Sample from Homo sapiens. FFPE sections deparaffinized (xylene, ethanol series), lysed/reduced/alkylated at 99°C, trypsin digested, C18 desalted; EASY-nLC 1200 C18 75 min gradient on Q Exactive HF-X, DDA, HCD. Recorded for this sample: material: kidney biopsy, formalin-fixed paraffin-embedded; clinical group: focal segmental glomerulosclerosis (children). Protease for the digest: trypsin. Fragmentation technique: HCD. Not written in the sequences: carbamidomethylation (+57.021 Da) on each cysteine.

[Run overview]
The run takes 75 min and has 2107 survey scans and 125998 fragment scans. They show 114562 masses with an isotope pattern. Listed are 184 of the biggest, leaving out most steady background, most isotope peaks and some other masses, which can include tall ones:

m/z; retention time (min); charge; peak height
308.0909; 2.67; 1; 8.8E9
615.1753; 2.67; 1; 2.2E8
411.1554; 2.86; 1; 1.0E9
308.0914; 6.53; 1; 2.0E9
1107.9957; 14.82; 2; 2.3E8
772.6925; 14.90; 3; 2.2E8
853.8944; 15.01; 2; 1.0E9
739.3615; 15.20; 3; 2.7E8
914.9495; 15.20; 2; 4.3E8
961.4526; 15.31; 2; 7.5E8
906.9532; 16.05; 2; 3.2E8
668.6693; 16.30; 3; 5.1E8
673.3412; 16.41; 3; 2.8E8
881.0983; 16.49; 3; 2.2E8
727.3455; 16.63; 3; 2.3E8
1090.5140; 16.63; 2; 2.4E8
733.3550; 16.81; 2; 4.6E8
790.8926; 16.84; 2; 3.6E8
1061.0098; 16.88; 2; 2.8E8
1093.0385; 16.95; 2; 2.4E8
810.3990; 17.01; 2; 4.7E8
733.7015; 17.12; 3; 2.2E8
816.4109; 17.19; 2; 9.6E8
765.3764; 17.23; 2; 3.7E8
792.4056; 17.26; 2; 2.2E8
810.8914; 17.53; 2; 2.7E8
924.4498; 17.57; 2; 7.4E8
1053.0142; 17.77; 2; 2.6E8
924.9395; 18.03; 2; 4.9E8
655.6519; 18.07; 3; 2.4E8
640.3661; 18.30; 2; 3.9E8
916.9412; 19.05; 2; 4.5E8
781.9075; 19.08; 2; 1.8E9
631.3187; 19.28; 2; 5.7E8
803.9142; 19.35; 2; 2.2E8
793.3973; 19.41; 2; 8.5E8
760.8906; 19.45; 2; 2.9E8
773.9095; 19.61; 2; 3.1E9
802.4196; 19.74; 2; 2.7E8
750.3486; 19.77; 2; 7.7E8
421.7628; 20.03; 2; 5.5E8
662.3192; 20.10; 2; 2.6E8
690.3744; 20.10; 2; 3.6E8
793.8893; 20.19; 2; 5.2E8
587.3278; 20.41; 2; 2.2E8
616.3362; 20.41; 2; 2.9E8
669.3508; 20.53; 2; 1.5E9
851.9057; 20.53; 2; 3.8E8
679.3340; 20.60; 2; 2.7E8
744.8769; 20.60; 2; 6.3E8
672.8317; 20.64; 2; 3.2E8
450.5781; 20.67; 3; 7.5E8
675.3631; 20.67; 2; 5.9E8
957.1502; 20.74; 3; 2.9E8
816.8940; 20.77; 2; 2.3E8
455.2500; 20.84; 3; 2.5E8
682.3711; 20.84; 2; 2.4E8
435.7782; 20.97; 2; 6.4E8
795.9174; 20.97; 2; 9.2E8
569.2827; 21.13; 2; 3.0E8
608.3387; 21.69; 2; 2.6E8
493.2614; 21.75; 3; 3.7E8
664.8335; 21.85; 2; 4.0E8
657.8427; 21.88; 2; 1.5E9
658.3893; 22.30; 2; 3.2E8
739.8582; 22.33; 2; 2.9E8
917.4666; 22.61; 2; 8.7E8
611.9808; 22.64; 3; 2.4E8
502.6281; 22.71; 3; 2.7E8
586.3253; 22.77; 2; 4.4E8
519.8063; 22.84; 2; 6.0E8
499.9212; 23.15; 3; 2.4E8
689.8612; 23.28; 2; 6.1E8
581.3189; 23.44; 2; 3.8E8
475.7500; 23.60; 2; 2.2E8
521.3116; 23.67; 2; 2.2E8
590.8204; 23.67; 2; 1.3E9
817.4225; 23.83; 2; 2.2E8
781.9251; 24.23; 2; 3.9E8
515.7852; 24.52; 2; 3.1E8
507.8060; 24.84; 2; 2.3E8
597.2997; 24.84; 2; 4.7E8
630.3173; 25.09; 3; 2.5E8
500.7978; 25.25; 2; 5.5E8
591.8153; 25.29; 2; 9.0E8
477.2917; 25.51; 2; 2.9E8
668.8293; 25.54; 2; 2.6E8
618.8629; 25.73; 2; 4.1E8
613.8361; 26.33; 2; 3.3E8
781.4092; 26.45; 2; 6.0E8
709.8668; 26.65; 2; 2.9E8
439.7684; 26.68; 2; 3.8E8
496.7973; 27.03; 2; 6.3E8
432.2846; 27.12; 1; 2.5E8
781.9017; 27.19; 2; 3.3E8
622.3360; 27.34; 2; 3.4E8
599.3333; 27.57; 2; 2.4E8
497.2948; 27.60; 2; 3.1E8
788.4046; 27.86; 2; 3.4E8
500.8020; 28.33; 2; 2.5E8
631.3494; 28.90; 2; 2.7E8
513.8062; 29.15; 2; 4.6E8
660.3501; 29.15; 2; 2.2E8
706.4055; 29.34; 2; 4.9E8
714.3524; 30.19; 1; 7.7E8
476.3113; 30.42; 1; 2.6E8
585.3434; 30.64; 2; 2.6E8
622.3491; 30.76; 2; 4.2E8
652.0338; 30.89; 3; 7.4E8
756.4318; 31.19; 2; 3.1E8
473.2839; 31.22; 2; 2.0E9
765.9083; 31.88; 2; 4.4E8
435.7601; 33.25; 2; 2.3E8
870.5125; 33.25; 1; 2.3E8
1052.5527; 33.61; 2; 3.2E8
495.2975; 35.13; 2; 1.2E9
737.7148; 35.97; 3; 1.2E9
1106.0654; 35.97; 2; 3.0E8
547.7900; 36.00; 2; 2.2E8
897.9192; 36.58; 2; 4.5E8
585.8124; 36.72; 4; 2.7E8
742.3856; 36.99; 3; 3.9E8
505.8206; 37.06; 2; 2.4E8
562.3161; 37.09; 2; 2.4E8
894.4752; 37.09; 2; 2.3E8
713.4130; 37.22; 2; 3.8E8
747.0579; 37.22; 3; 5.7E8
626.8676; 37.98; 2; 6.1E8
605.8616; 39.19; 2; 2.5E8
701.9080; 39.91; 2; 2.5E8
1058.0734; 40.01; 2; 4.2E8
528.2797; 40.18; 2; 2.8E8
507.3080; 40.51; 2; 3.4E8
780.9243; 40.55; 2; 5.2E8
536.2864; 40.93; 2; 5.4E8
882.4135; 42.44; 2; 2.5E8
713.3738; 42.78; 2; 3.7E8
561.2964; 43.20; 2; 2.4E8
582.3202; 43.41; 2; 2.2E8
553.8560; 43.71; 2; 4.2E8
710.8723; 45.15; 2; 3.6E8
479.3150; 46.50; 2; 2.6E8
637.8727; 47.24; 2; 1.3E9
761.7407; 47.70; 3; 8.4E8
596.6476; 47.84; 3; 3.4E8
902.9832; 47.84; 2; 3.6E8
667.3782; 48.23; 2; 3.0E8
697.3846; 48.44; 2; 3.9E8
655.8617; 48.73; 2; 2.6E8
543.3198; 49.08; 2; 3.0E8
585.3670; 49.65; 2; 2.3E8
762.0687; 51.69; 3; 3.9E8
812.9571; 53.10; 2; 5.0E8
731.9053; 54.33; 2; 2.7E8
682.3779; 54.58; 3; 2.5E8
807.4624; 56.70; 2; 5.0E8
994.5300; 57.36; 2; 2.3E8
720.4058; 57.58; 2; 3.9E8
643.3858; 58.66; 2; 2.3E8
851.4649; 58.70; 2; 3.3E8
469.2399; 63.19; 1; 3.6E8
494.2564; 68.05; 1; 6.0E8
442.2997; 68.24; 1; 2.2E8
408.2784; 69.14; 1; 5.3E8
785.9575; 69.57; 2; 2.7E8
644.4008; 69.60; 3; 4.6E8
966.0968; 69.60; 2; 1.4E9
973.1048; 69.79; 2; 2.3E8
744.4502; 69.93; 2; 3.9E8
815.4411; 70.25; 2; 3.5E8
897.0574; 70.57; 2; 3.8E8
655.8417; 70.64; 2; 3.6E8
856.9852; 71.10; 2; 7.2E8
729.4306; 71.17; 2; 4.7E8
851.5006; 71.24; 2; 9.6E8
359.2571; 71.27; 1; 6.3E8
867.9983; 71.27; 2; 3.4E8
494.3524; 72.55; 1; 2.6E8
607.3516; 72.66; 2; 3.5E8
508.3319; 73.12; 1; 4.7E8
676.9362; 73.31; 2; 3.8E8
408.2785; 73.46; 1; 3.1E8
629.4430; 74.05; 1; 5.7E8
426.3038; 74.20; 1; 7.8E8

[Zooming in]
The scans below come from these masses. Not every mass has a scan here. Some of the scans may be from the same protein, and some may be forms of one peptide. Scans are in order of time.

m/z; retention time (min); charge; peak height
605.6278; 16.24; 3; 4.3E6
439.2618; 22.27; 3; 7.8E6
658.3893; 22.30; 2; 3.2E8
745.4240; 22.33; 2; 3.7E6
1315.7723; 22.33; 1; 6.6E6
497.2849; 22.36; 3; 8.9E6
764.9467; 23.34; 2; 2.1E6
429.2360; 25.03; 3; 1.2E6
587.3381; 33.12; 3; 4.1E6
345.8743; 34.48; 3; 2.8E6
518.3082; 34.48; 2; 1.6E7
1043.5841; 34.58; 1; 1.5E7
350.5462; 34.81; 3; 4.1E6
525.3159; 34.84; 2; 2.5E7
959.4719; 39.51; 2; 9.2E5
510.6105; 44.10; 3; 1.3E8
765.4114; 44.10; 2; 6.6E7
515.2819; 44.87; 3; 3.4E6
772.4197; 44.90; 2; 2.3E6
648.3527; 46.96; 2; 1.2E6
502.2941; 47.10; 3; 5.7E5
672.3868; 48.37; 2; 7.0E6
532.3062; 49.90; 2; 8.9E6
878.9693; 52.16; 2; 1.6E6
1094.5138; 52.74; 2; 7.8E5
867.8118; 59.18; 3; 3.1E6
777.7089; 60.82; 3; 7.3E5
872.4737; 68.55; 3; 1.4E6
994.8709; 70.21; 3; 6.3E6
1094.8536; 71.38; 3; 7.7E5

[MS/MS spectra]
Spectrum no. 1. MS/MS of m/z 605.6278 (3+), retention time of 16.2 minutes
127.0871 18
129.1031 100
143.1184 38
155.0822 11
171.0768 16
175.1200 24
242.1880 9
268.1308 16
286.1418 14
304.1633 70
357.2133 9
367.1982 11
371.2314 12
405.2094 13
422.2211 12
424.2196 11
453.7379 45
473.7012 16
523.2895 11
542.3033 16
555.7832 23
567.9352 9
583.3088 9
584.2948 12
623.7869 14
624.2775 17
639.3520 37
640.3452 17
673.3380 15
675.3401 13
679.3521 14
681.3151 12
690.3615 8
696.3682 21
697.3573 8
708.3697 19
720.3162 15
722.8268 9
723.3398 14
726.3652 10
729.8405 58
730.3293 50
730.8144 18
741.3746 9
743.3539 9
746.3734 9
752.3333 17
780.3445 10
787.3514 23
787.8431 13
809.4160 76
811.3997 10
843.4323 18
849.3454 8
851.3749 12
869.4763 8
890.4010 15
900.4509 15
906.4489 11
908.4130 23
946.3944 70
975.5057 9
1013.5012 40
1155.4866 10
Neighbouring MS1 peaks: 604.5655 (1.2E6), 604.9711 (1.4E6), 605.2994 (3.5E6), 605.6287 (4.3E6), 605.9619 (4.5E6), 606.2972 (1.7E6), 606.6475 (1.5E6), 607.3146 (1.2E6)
Candidate peptides: no peptide assigned

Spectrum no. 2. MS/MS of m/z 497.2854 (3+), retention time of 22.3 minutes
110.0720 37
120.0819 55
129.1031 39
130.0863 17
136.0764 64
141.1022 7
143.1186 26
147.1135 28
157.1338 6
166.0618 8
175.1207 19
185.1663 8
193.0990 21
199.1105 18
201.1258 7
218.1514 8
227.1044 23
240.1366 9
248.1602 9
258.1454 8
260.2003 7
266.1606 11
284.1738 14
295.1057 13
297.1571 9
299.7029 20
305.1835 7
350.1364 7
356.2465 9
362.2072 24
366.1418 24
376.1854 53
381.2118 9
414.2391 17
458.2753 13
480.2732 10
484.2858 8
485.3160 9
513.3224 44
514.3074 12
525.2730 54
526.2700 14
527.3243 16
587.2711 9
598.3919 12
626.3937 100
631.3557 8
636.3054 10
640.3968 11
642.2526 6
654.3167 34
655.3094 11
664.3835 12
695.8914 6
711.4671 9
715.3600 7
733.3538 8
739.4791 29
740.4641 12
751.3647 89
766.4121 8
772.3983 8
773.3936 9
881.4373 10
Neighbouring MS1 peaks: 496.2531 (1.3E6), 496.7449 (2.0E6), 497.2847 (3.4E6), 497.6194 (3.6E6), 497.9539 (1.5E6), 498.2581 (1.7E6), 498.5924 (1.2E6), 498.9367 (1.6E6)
Candidate peptides: unidentified

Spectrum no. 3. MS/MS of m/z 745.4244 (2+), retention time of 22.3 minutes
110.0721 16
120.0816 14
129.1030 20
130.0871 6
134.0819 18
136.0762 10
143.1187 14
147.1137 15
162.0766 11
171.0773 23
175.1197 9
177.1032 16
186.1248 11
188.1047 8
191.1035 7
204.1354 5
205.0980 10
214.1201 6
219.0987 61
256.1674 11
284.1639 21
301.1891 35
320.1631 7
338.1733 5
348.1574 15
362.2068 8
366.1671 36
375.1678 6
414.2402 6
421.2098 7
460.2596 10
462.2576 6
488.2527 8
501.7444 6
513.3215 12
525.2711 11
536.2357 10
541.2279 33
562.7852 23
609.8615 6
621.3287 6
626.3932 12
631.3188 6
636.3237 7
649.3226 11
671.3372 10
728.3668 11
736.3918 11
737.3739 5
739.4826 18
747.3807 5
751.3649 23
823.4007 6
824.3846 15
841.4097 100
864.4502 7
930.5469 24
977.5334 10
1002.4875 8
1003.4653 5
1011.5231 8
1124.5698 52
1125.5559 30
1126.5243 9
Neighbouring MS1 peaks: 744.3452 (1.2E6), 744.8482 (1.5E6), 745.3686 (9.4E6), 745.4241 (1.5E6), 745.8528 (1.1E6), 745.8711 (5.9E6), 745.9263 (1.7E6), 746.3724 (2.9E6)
Candidate peptides: no confident match

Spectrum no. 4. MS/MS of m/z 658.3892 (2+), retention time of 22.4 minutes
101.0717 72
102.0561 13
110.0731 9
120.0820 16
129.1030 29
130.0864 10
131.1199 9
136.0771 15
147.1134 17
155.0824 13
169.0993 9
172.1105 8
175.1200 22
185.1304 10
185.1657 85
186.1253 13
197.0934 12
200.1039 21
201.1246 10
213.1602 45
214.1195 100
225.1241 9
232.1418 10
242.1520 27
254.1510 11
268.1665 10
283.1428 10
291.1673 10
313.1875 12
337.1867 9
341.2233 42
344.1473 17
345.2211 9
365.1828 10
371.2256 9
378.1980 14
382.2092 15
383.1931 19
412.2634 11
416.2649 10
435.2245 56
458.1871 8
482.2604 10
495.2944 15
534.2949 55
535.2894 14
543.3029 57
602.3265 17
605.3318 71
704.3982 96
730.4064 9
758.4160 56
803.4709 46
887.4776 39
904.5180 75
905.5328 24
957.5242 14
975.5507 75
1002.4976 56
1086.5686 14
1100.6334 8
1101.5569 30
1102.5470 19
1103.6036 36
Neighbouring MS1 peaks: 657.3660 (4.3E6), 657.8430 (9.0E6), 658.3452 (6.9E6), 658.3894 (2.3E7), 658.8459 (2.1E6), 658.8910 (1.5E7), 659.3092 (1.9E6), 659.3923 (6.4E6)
Candidate peptides:
- VLQATVVAVGSGSK [0.99]
Source protein: 10 kDa heat shock protein, mitochondrial (HSPE1, P61604)
Peak assignments:
101.0717 → imm(Q)
129.1030 → y1-H2O
130.0864 → y1-NH3
147.1134 → y1
172.1105 → int QA-CO
185.1657 → a2
200.1039 → int QA
201.1246 → int TV
213.1602 → b2
242.1520 → int LQ
291.1673 → y3
341.2233 → b3
378.1980 → y4
412.2634 → b4
435.2245 → y5
495.2944 → b5-H2O
534.2949 → y6
543.3029 → y12-H2O²⁺
605.3318 → y7
704.3982 → y8
803.4709 → y9
887.4776 → y10-NH3
904.5180 → y10
957.5242 → y11-H2O
975.5507 → y11
1086.5686 → y12-NH3
1103.6036 → y12
Probably mixed in: VNVDEVGGEALGR [z=2] - y1 175.1200, b2 214.1195, y2 232.1418, b3 313.1875, y4 416.2649, y6 602.3265, y8 758.4160, y10 1002.4976, y11 1101.5569

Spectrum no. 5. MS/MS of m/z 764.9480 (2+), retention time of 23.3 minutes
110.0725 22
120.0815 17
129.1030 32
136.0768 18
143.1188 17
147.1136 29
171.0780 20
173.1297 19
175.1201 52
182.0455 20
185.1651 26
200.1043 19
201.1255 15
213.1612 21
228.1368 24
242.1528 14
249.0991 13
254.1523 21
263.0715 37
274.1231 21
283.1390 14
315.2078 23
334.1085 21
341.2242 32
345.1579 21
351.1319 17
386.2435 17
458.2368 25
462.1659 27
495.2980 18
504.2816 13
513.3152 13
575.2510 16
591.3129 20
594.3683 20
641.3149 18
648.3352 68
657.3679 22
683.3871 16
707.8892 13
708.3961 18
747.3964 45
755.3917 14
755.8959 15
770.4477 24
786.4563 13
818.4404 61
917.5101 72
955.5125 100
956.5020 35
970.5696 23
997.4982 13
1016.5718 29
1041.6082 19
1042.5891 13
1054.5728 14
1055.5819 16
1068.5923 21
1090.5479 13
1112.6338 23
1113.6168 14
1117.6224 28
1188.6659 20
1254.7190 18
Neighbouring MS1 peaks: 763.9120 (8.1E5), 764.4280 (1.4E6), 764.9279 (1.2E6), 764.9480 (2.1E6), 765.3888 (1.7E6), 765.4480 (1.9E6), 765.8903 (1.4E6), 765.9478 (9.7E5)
Against scan 4, this peptide measures about 213.12 Da heavier. Recurring here: that scan's b2, b3 and y1. Moved by the same mass: scan 4's y3 to 504.2816 (y5 here), y4 to 591.3129 (y6 here), y5 to 648.3352 (y7 here), y6 to 747.3964 (y8 here), y7 to 818.4404 (y9 here).
Candidate peptides:
- VLQATVVAVGSGSK[Formyl]GK [0.85]
- another sequence or form [0.15]
Source protein: 10 kDa heat shock protein, mitochondrial (HSPE1, P61604)
Peak assignments:
129.1030 → y1-H2O
147.1136 → y1
185.1651 → a2
213.1612 → b2
228.1368 → int AVG
341.2242 → b3
495.2980 → b5-H2O
504.2816 → y5
591.3129 → y6
594.3683 → b6-H2O
648.3352 → y7
747.3964 → y8
818.4404 → y9
917.5101 → y10
1016.5718 → y11
1117.6224 → y12
1188.6659 → y13

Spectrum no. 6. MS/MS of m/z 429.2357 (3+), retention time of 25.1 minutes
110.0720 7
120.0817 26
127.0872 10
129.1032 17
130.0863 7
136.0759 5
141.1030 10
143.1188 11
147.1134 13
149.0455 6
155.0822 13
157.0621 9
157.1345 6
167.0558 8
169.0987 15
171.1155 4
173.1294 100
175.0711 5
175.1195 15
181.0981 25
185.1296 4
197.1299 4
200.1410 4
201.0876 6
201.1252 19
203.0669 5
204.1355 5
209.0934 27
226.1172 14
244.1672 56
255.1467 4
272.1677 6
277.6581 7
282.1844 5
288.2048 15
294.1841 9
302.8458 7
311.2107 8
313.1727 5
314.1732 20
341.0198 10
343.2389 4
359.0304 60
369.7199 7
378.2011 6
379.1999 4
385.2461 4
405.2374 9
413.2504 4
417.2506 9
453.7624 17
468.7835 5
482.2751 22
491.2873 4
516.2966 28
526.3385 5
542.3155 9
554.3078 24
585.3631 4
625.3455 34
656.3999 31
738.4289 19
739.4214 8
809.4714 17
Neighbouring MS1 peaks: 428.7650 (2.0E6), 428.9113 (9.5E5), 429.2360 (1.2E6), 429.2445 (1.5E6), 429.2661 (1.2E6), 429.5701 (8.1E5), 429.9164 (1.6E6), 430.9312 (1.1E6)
Candidate peptides:
- SDFGK[Methyl]FVLSSGK [0.35]
- another sequence or form [0.65]
Source protein: Calreticulin (CALR, P27797), if the peptide is right
Peak assignments:
120.0817 → imm(F)
129.1032 → y1-H2O
130.0863 → y1-NH3
147.1134 → y1
175.0711 → a2
203.0669 → b2
204.1355 → y2
378.2011 → y4
468.7835 → y9²⁺
491.2873 → y5
542.3155 → y10²⁺

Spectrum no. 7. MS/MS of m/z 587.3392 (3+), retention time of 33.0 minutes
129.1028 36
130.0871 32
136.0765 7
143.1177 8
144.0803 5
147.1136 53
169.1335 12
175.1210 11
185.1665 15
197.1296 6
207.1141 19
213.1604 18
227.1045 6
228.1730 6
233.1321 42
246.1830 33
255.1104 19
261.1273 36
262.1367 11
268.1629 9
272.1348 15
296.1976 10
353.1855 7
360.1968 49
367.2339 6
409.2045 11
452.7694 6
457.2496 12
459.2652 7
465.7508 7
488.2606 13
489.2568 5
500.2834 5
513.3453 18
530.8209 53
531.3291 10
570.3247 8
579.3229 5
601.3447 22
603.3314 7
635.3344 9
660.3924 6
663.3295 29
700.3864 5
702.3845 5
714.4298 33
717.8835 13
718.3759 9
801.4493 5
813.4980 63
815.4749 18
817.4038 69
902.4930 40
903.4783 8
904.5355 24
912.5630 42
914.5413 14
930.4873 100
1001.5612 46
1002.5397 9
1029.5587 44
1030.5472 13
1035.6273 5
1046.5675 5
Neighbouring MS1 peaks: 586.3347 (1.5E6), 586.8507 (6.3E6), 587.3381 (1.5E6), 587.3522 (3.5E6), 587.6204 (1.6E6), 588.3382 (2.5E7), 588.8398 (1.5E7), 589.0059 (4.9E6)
Candidate peptides: no reliable match

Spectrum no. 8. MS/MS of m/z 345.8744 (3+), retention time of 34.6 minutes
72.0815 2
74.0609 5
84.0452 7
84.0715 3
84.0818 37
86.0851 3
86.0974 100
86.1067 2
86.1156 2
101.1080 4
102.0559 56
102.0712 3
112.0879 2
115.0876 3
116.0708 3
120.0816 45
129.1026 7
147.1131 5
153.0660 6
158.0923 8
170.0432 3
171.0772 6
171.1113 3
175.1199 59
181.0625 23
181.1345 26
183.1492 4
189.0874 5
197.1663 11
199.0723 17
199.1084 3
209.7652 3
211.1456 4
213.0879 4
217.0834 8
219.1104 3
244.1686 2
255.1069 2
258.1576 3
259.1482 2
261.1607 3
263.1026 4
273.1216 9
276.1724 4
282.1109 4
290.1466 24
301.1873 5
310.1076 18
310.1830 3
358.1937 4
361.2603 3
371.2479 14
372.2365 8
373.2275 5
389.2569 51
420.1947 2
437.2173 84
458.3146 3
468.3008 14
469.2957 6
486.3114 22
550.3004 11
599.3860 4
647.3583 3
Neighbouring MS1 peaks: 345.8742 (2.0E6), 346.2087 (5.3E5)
Candidate peptides:
- KFLPLFDR [0.99]
Source protein: 10 kDa heat shock protein, mitochondrial (HSPE1, P61604)
Peak assignments:
84.0818 → imm(K-NH3)
86.0974 → imm(L/I)
101.1080 → a1
112.0879 → imm(R-NH3)
120.0816 → imm(F)
158.0923 → y1-NH3
175.1199 → y1
183.1492 → int LP-CO
211.1456 → int LP
219.1104 → y3²⁺
258.1576 → b2-H2O
259.1482 → b2-NH3
261.1607 → int FL
263.1026 → int FD
273.1216 → y2-NH3
276.1724 → b2
290.1466 → y2
361.2603 → a3
371.2479 → b3-H2O
372.2365 → b3-NH3
389.2569 → b3
420.1947 → y3-NH3
437.2173 → y3
458.3146 → a4
468.3008 → b4-H2O
486.3114 → b4
550.3004 → y4
599.3860 → b5
647.3583 → y5

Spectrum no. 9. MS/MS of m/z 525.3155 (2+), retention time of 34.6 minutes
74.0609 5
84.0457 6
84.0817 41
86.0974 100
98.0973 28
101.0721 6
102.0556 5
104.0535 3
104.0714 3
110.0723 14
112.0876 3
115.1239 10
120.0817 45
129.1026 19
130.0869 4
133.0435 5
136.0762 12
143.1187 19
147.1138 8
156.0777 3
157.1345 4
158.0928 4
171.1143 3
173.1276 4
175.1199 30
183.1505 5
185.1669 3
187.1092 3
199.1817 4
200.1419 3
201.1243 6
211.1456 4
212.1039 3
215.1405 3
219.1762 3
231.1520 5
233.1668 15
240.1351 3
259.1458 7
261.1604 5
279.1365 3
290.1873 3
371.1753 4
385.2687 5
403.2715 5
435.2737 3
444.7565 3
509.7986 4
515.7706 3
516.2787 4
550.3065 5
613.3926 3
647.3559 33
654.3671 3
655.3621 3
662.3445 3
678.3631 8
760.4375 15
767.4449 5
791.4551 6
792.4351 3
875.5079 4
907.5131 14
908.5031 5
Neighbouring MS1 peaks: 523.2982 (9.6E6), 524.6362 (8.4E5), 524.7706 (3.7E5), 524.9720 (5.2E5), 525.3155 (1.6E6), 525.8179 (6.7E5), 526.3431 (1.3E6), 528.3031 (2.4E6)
Against scan 8, this peptide measures about 14.02 Da heavier. The peaks in common include that scan's y1, y4 and y5. Moved by the same mass: scan 8's b2 to 290.1873, b3 to 403.2715.
Candidate peptides:
- K[Methyl]FLPLFDR [0.90]
Source protein: 10 kDa heat shock protein, mitochondrial (HSPE1, P61604)
Peak assignments:
86.0974 → imm(L/I)
112.0876 → imm(R-NH3)
115.1239 → a1
120.0817 → imm(F)
158.0928 → y1-NH3
175.1199 → y1
183.1505 → int LP-CO
211.1456 → int LP
233.1668 → int FL-CO
261.1604 → int FL
290.1873 → b2
385.2687 → b3-H2O
403.2715 → b3
550.3065 → y4
647.3559 → y5
760.4375 → y6
875.5079 → b7
907.5131 → y7

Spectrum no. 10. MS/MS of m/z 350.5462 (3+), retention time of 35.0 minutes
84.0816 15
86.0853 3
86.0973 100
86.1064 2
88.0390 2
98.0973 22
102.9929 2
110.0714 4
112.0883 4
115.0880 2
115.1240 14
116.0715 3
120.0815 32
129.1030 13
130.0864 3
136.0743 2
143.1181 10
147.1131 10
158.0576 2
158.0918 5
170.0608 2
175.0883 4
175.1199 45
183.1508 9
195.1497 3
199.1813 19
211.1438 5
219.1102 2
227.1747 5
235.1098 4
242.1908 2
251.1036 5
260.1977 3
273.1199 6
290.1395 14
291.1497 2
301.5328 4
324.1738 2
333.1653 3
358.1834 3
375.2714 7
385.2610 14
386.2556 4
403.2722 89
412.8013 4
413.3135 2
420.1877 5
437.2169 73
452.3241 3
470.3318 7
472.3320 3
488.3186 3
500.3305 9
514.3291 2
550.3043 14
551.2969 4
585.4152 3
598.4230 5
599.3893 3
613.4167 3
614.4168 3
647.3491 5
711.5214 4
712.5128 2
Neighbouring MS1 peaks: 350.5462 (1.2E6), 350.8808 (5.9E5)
The same neutral mass as scan 9, in a different charge state and at about the same time. The peaks in common include scan 9's b3, y1, y4 and y5.
Candidate peptides:
- K[Methyl]FLPLFDR [0.80]
- another sequence or form [0.20]
Source protein: 10 kDa heat shock protein, mitochondrial (HSPE1, P61604), if the peptide is right
Peak assignments:
86.0973 → imm(L/I)
88.0390 → imm(D)
112.0883 → imm(R-NH3)
115.1240 → a1
120.0815 → imm(F)
158.0918 → y1-NH3
175.1199 → y1
183.1508 → int LP-CO
211.1438 → int LP
219.1102 → y3²⁺
273.1199 → y2-NH3
324.1738 → y5²⁺
375.2714 → a3
385.2610 → b3-H2O
403.2722 → b3
420.1877 → y3-NH3
437.2169 → y3
472.3320 → a4
500.3305 → b4
550.3043 → y4
585.4152 → a5
613.4167 → b5
647.3491 → y5

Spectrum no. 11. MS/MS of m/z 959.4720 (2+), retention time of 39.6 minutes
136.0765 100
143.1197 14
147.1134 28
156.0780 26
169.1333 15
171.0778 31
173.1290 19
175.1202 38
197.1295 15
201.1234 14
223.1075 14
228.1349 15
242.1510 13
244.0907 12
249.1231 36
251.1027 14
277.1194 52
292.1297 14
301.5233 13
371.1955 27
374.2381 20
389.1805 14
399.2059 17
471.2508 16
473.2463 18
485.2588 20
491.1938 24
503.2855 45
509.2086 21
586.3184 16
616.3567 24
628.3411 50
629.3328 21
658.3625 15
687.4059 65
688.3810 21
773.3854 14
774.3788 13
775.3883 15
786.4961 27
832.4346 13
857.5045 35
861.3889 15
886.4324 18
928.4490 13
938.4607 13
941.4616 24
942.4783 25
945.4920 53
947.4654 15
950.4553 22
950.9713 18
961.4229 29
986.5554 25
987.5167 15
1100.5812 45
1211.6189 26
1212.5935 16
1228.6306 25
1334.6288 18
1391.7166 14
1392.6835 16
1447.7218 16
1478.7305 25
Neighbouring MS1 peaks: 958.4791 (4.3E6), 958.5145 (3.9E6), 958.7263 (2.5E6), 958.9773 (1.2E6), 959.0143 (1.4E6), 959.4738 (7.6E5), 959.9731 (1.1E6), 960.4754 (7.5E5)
Candidate peptides:
- EFYSYQNEAVAIENIK [0.99]
Source protein: Microsomal triglyceride transfer protein large subunit (MTTP, P55157)
Peak assignments:
136.0765 → imm(Y)
147.1134 → y1
223.1075 → int YS-CO
228.1349 → int NI
242.1510 → int AVA
244.0907 → int NE
249.1231 → a2
251.1027 → int YS
277.1194 → b2
292.1297 → int YQ
374.2381 → y3
485.2588 → y9-NH3²⁺
503.2855 → y4
509.2086 → b4-H2O
616.3567 → y5
687.4059 → y6
857.5045 → y8
886.4324 → y15-NH3²⁺
950.4553 → precursor-H2O²⁺
986.5554 → y9
1100.5812 → y10
1211.6189 → y11-NH3
1228.6306 → y11
1391.7166 → y12
1478.7305 → y13

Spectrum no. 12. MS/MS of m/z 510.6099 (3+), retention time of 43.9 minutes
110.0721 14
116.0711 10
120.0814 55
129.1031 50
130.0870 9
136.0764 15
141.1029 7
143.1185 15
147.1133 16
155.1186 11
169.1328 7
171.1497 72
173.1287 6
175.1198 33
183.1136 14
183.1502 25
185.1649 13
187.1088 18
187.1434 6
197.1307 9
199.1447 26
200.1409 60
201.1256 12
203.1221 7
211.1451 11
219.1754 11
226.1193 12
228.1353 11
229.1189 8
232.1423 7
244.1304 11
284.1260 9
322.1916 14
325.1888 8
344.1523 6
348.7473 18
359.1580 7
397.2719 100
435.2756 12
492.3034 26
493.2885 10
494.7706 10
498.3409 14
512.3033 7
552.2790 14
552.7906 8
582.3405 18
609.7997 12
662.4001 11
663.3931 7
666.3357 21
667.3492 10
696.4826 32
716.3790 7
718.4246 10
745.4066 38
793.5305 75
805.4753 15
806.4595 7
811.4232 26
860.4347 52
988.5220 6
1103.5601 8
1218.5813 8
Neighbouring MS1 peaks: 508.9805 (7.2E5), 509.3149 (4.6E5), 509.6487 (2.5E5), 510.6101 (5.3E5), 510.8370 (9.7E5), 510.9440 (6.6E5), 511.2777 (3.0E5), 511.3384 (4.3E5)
Candidate peptides:
- VVLDDKDYFLFR [0.99]
Source protein: 10 kDa heat shock protein, mitochondrial (HSPE1, P61604)
Peak assignments:
120.0814 → imm(F)
136.0764 → imm(Y)
171.1497 → a2
175.1198 → y1
199.1447 → b2
322.1916 → y2
359.1580 → int DDK
435.2756 → y3
494.7706 → y7²⁺
552.2790 → y8²⁺
582.3405 → y4
609.7997 → y9²⁺
666.3357 → y10²⁺
745.4066 → y5
860.4347 → y6
988.5220 → y7
1103.5601 → y8
1218.5813 → y9

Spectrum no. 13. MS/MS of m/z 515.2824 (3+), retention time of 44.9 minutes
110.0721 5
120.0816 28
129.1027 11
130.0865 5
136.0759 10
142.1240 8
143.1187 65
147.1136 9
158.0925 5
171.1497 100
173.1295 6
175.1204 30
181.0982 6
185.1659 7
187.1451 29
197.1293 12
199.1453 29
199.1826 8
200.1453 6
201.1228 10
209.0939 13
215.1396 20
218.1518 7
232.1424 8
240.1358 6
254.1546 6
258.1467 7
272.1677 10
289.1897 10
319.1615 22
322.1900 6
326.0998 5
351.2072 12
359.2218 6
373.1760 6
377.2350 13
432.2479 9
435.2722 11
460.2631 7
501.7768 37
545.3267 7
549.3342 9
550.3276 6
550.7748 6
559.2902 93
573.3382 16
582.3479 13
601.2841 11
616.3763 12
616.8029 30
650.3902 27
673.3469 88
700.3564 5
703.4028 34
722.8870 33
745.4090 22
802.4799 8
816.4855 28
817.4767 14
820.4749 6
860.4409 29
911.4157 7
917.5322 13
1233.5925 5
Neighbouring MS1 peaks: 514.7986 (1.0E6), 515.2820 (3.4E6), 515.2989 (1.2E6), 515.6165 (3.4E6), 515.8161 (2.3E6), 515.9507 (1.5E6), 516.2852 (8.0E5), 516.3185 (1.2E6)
Relative to scan 12, this peptide measures about 14.02 Da heavier. Shared peaks include that scan's b2, y1, y2, y3, y4, y5 and y6. Moved by the same mass, divided by the ion's charge: scan 12's y7²⁺ to 501.7768, y8²⁺ to 559.2902, y9²⁺ to 616.8029, y10²⁺ to 673.3469.
Candidate peptides:
- VVLDDK[Methyl]DYFLFR [0.85]
- another sequence or form [0.15]
Source protein: 10 kDa heat shock protein, mitochondrial (HSPE1, P61604)
Peak assignments:
120.0816 → imm(F)
136.0759 → imm(Y)
158.0925 → y1-NH3
171.1497 → a2
175.1204 → y1
199.1453 → b2
258.1467 → int DK[Methyl]
322.1900 → y2
373.1760 → int DDK[Methyl]
435.2722 → y3
501.7768 → y7²⁺
550.7748 → y8-NH3²⁺
559.2902 → y8²⁺
582.3479 → y4
616.8029 → y9²⁺
673.3469 → y10²⁺
722.8870 → y11²⁺
745.4090 → y5
860.4409 → y6

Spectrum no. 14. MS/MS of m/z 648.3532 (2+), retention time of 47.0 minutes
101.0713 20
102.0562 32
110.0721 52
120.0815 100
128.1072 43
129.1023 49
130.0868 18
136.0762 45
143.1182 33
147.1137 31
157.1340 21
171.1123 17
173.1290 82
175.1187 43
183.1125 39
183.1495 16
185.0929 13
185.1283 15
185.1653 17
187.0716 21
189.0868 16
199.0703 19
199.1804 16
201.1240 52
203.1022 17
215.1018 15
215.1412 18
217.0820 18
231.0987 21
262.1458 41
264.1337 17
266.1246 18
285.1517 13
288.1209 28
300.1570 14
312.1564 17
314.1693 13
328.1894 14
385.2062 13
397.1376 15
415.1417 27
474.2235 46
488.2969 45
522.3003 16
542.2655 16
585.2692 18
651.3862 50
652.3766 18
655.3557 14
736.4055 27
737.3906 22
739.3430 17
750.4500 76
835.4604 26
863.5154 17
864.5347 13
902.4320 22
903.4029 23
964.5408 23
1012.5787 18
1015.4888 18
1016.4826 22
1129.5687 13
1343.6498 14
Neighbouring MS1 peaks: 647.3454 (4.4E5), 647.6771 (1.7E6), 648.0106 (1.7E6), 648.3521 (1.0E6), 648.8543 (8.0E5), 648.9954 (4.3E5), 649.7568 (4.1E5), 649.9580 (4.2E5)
Candidate peptides:
- ESDTIVYLLSR [0.99]
Source protein: WD repeat-containing protein 72 (WDR72, Q3MJ13)
Peak assignments:
102.0562 → a1
136.0762 → imm(Y)
175.1187 → y1
189.0868 → a2
199.0703 → b2-H2O
217.0820 → b2
415.1417 → b4-H2O
651.3862 → y5
750.4500 → y6

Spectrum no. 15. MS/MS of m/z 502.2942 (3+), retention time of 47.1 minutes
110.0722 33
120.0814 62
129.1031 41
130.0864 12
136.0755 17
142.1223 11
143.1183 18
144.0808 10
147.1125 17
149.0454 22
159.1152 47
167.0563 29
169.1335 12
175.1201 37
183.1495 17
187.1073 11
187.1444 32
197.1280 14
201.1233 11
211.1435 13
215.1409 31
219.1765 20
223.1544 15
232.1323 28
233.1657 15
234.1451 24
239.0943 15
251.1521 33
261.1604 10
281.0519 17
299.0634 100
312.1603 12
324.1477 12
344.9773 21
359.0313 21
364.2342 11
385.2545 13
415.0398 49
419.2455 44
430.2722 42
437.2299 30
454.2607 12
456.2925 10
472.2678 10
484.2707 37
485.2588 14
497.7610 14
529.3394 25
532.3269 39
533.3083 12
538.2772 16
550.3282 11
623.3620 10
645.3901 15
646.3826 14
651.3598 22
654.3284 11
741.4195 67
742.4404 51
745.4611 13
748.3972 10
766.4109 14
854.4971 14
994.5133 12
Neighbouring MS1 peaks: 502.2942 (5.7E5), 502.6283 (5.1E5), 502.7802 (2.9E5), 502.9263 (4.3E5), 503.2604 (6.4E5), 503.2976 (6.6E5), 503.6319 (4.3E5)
Candidate peptides:
- ITLWHIPDVPVSK [0.99]
Source protein: WD repeat-containing protein 72 (WDR72, Q3MJ13)
Peak assignments:
110.0722 → imm(H)
129.1031 → y1-H2O
130.0864 → y1-NH3
147.1125 → y1
187.1444 → a2
197.1280 → b2-H2O
215.1409 → b2
234.1451 → y2
419.2455 → y8-NH3²⁺
430.2722 → y4
437.2299 → int LWH
529.3394 → y5
538.2772 → int TLWH
651.3598 → b5
741.4195 → y7
854.4971 → y8

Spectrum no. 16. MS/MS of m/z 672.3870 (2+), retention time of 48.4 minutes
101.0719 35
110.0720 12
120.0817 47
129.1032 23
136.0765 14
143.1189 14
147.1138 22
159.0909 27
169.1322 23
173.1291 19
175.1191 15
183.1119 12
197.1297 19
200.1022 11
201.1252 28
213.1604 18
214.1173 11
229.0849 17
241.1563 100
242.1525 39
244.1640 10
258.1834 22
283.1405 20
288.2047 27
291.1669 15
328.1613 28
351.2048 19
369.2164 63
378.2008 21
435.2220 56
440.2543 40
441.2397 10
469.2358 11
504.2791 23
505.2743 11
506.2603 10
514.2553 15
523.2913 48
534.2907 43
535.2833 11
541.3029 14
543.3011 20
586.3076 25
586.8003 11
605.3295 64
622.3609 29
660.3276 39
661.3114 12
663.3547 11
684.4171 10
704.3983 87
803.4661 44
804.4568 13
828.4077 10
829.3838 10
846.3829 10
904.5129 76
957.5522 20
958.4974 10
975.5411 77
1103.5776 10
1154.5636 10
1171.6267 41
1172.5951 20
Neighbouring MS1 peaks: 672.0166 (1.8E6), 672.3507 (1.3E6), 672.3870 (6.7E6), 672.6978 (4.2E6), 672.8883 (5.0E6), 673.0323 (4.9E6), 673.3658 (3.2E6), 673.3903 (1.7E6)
Against scan 4, the neutral mass is about 28.00 Da heavier. Shared peaks include that scan's y3, y4, y5, y6, y7, y8, y9 and y10. Moved by the same mass: scan 4's b2 to 241.1563, b3 to 369.2164, b4 to 440.2543.
Candidate peptides:
- [Formyl]-VLQATVVAVGSGSK [0.85]
- another sequence or form [0.15]
Source protein: 10 kDa heat shock protein, mitochondrial (HSPE1, P61604)
Peak assignments:
101.0719 → imm(Q)
129.1032 → y1-H2O
147.1138 → y1
173.1291 → int TV-CO
200.1022 → int QA
201.1252 → int TV
213.1604 → a2
241.1563 → b2
242.1525 → int LQ
291.1669 → y3
351.2048 → b3-H2O
369.2164 → b3
378.2008 → y4
435.2220 → y5
440.2543 → b4
523.2913 → b5-H2O
534.2907 → y6
541.3029 → b5
543.3011 → y12-H2O²⁺
605.3295 → y7
622.3609 → b6-H2O
704.3983 → y8
803.4661 → y9
904.5129 → y10
957.5522 → y11-H2O

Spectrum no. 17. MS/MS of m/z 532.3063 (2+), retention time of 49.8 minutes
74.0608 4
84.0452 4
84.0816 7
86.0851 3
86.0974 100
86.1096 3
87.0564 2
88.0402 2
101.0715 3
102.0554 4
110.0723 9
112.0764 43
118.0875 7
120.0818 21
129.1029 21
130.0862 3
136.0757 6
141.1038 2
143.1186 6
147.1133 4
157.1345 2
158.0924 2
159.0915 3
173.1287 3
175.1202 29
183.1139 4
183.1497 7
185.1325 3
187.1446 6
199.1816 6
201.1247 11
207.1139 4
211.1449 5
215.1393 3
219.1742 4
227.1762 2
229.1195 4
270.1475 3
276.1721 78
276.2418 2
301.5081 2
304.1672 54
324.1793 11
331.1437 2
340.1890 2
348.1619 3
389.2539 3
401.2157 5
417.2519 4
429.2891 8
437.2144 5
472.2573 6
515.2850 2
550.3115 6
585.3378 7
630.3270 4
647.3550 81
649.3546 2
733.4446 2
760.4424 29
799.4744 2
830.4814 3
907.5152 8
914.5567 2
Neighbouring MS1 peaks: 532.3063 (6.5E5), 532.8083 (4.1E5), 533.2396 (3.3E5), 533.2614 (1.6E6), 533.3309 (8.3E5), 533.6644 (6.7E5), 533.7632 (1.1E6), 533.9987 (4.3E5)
Compared with scan 8, the neutral mass is about 28.00 Da heavier. Recurring here: that scan's y1, y3, y4 and y5. Shifted by that mass: scan 8's b2 to 304.1672, b3 to 417.2519.
Candidate peptides:
- K[Formyl]FLPLFDR [0.90]
Source protein: 10 kDa heat shock protein, mitochondrial (HSPE1, P61604)
Peak assignments:
86.0974 → imm(L/I)
88.0402 → imm(D)
120.0818 → imm(F)
129.1029 → a1
158.0924 → y1-NH3
175.1202 → y1
183.1497 → int LP-CO
211.1449 → int LP
276.1721 → a2
304.1672 → b2
324.1793 → y5²⁺
389.2539 → a3
417.2519 → b3
437.2144 → y3
550.3115 → y4
630.3270 → y5-NH3
647.3550 → y5
760.4424 → y6
907.5152 → y7

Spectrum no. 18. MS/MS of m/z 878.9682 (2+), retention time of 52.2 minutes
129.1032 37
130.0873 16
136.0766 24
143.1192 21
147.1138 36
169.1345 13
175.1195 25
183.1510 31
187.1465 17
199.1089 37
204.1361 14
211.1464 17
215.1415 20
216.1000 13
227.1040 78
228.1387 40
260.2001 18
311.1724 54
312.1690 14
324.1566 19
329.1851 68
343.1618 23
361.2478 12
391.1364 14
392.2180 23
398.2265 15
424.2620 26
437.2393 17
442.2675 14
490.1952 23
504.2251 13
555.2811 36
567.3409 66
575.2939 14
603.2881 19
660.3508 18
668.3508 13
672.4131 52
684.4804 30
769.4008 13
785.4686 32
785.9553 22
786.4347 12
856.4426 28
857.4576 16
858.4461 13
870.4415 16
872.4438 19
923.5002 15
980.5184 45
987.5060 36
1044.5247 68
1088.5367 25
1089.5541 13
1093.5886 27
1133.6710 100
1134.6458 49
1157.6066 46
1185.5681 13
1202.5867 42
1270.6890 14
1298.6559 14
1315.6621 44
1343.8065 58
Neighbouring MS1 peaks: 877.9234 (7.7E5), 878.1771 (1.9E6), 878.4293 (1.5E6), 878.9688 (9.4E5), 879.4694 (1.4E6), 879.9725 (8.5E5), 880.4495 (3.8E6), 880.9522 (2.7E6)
Candidate peptides:
- LNTILNTMSTIYSTGK [0.99]
Source protein: Angiotensin-converting enzyme 2 (ACE2, Q9BYF1)
Peak assignments:
129.1032 → y1-H2O
130.0873 → y1-NH3
136.0766 → imm(Y)
147.1138 → y1
204.1361 → y2
228.1387 → b2
311.1724 → b3-H2O
329.1851 → b3
392.2180 → y4
424.2620 → b4-H2O
442.2675 → b4
555.2811 → y5
668.3508 → y6
769.4008 → y7
856.4426 → y8
870.4415 → precursor-NH3²⁺
987.5060 → y9
1088.5367 → y10
1089.5541 → b10
1185.5681 → y11-NH3
1202.5867 → y11
1298.6559 → y12-NH3
1315.6621 → y12

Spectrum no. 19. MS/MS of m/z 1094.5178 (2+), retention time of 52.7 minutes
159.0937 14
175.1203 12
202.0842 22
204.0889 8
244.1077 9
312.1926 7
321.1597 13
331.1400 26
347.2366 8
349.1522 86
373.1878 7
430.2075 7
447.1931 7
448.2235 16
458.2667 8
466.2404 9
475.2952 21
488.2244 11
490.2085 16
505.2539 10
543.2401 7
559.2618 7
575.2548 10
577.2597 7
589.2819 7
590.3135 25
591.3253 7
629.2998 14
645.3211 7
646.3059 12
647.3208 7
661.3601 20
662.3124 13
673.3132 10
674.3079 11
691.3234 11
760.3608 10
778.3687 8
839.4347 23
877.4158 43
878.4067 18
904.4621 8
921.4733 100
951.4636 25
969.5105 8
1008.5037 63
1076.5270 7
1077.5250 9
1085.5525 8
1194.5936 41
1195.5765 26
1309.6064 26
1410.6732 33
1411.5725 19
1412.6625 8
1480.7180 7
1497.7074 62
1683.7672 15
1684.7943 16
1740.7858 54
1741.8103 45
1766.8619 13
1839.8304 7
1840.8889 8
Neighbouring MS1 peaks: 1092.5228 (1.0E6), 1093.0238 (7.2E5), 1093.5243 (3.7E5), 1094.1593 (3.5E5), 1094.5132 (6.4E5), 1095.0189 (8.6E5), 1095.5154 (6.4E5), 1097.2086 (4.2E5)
Candidate peptides:
- NSFVGWSTDWSPYADQSIK [0.99]
Source protein: Angiotensin-converting enzyme 2 (ACE2, Q9BYF1)
Peak assignments:
159.0937 → imm(W)
202.0842 → b2
244.1077 → int GW
321.1597 → a3
331.1400 → b3-H2O
347.2366 → y3
349.1522 → b3
430.2075 → b4-H2O
447.1931 → int PYAD
448.2235 → b4
458.2667 → y4-NH3
475.2952 → y4
488.2244 → b5-NH3
589.2819 → y10-NH3²⁺
590.3135 → y5
646.3059 → y11-H2O²⁺
661.3601 → y6
673.3132 → b6-H2O
674.3079 → b6-NH3
691.3234 → b6
778.3687 → b7
904.4621 → y8-NH3
921.4733 → y8
1008.5037 → y9
1194.5936 → y10
1309.6064 → y11
1410.6732 → y12
1497.7074 → y13
1683.7672 → y14
1740.7858 → y15
1839.8304 → y16

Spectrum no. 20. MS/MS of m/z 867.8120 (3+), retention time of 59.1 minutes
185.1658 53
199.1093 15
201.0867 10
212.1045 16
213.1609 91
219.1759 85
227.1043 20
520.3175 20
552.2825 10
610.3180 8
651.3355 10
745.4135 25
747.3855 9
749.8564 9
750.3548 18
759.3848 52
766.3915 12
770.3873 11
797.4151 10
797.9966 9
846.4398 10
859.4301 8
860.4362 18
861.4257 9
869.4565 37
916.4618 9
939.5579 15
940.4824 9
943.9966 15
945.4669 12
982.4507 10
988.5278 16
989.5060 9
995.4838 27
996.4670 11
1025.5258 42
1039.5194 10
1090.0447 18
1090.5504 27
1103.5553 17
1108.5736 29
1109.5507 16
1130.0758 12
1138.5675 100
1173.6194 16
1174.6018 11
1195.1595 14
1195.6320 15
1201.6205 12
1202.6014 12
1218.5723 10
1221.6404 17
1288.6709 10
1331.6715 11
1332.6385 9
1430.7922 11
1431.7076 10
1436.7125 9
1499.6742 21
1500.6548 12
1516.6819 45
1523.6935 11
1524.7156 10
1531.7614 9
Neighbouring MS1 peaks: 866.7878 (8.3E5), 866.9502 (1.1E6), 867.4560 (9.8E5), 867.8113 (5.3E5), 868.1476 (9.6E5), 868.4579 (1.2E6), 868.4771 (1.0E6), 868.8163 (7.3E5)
Relative to scan 12, the neutral mass is about 1071.61 Da heavier. The peaks in common include scan 12's y5, y6, y7, y8, y8²⁺ and y9.
Candidate peptides:
- VLLPEYGGTK[Methyl]VVLDDKDYFLFR [0.80]
- another sequence or form [0.20]
Source protein: 10 kDa heat shock protein, mitochondrial (HSPE1, P61604), if the peptide is right
Peak assignments:
185.1658 → a2
213.1609 → b2
552.2825 → y8²⁺
745.4135 → y5
860.4362 → y6
943.9966 → y16²⁺
988.5278 → y7
1025.5258 → y17²⁺
1090.0447 → y18²⁺
1090.5504 → y18²⁺ M+1
1103.5553 → y8
1130.0758 → y19-NH3²⁺
1138.5675 → y19²⁺
1218.5723 → y9
1331.6715 → y10

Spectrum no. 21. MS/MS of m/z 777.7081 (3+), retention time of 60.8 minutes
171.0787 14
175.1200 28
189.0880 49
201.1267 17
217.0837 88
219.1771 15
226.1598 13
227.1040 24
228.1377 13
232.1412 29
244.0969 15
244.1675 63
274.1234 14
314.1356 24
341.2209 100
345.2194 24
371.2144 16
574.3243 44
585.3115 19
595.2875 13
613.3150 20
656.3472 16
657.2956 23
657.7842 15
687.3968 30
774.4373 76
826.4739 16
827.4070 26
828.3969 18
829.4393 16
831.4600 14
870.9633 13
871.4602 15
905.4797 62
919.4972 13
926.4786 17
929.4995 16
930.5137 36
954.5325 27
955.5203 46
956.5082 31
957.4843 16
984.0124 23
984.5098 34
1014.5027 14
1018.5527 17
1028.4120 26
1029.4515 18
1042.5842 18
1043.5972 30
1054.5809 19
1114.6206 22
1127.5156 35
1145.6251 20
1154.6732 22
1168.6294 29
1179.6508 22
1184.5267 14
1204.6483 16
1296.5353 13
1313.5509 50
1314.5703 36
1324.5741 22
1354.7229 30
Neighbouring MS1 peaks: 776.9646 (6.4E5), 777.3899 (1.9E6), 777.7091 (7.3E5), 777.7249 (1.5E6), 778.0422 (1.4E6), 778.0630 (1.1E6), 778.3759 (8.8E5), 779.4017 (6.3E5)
Candidate peptides:
- N[Deamidated]GANEGFHEAVGEIMSLSAATPK [0.80]
- another sequence or form [0.20]
Source protein: Angiotensin-converting enzyme 2 (ACE2, Q9BYF1), if the peptide is right
Peak assignments:
228.1377 → int AVG
244.0969 → b3
244.1675 → y2
345.2194 → y3
574.3243 → y6
687.3968 → y7
774.4373 → y8
905.4797 → y9
1018.5527 → y10
1028.4120 → b10
1184.5267 → b12
1204.6483 → y12
1296.5353 → b13-NH3
1313.5509 → b13

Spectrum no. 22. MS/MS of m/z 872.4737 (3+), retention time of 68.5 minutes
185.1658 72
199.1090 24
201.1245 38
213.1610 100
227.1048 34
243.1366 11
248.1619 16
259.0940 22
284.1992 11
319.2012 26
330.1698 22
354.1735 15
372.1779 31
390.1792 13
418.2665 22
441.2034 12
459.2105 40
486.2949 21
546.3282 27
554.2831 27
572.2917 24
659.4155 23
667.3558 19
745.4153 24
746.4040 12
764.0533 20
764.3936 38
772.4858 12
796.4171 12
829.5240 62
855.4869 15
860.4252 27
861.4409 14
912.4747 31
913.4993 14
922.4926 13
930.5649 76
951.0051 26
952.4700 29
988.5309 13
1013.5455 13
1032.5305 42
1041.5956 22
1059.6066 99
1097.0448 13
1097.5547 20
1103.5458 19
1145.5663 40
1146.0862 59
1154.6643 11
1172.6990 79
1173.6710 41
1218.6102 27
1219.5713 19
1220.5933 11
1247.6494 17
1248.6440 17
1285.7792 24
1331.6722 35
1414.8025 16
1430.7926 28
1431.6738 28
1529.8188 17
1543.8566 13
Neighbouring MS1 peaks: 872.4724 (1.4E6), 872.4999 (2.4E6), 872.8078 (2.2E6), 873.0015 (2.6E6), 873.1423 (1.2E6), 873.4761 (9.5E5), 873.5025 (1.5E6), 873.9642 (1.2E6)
Compared with scan 12, this peptide measures about 1085.59 Da heavier. Shared peaks include scan 12's y5, y6, y7 and y8.
Candidate peptides:
- VLLPEYGGTK[Formyl]VVLDDKDYFLFR [0.65]
- VLLPEYGGT[Formyl]KVVLDDKDYFLFR [0.15]
- another sequence or form [0.20]
Too few site-determining ions to place the modification firmly.
Source protein: 10 kDa heat shock protein, mitochondrial (HSPE1, P61604), if the peptide is right
Peak assignments (first sequence):
185.1658 → a2
213.1610 → b2
745.4153 → y5
764.0533 → y19³⁺
764.3936 → y19³⁺ M+1
860.4252 → y6
912.4747 → b9-H2O
913.4993 → y15-H2O²⁺
922.4926 → y15²⁺
951.0051 → y16²⁺
988.5309 → y7
1032.5305 → y17²⁺
1097.0448 → y18²⁺
1097.5547 → y18²⁺ M+1
1103.5458 → y8
1145.5663 → y19²⁺
1218.6102 → y9
1331.6722 → y10
1529.8188 → y12

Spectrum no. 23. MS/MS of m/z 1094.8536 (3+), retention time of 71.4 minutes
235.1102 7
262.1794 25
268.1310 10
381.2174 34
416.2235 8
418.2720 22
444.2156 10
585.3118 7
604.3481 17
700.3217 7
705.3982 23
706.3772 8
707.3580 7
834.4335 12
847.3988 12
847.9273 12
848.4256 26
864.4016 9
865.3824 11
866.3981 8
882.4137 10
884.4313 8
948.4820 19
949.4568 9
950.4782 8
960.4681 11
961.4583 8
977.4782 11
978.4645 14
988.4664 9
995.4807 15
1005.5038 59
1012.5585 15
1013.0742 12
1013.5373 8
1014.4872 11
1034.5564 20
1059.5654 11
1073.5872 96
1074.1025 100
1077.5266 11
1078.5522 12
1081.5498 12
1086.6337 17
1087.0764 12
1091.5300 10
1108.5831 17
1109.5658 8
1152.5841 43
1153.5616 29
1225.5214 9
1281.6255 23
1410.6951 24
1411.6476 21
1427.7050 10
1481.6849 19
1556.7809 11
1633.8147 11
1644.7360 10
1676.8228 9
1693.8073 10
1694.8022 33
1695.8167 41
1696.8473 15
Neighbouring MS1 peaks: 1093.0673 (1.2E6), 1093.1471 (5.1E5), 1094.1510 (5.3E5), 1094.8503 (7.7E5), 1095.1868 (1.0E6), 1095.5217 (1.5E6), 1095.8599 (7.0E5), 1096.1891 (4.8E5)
Candidate peptides: no confident match

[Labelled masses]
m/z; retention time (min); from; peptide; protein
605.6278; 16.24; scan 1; unknown; -
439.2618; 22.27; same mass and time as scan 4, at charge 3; VLQATVVAVGSGSK; HSPE1
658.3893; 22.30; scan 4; VLQATVVAVGSGSK; HSPE1
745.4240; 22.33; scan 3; unknown; -
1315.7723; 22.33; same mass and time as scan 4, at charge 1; VLQATVVAVGSGSK; HSPE1
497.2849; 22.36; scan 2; unknown; -
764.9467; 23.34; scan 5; VLQATVVAVGSGSK[Formyl]GK; HSPE1
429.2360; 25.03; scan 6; SDFGK[Methyl]FVLSSGK (only a guess); CALR, if the peptide is right
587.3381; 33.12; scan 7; unknown; -
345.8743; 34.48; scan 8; KFLPLFDR; HSPE1
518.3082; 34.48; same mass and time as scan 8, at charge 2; KFLPLFDR; HSPE1
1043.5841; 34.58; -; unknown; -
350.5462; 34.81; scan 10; K[Methyl]FLPLFDR (uncertain); HSPE1, if the peptide is right
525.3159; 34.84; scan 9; K[Methyl]FLPLFDR; HSPE1
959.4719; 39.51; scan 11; EFYSYQNEAVAIENIK; MTTP
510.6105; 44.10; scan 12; VVLDDKDYFLFR; HSPE1
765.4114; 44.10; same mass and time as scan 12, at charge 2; VVLDDKDYFLFR; HSPE1
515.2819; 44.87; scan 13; VVLDDK[Methyl]DYFLFR; HSPE1
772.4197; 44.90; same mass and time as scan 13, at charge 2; VVLDDK[Methyl]DYFLFR; HSPE1
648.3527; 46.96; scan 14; ESDTIVYLLSR; WDR72
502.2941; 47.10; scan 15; ITLWHIPDVPVSK; WDR72
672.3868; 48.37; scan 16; [Formyl]-VLQATVVAVGSGSK; HSPE1
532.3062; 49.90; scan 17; K[Formyl]FLPLFDR; HSPE1
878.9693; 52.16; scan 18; LNTILNTMSTIYSTGK; ACE2
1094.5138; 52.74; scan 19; NSFVGWSTDWSPYADQSIK; ACE2
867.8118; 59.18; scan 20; VLLPEYGGTK[Methyl]VVLDDKDYFLFR (uncertain); HSPE1, if the peptide is right
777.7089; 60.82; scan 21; N[Deamidated]GANEGFHEAVGEIMSLSAATPK (uncertain); ACE2, if the peptide is right
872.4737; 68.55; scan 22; VLLPEYGGTK[Formyl]VVLDDKDYFLFR (uncertain); HSPE1, if the peptide is right
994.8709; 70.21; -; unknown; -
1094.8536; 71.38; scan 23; unknown; -

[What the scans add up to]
- Scans 4, 5, 8, 9, 12, 13, 16 and 17: 4 peptides of 10 kDa heat shock protein, mitochondrial (HSPE1, P61604). These scans cover residues 8-15, 41-56 and 81-92 of its 102 residues. Scans 10, 20 and 22 may belong here too.
- Scans 14 and 15: 2 peptides of WD repeat-containing protein 72 (WDR72, Q3MJ13). These scans cover residues 349-361 and 897-907 of its 1102 residues.
- Scans 18 and 19: 2 peptides of Angiotensin-converting enzyme 2 (ACE2, Q9BYF1). These scans cover residues 116-131 and 601-619 of its 805 residues. Scan 21 may belong here too.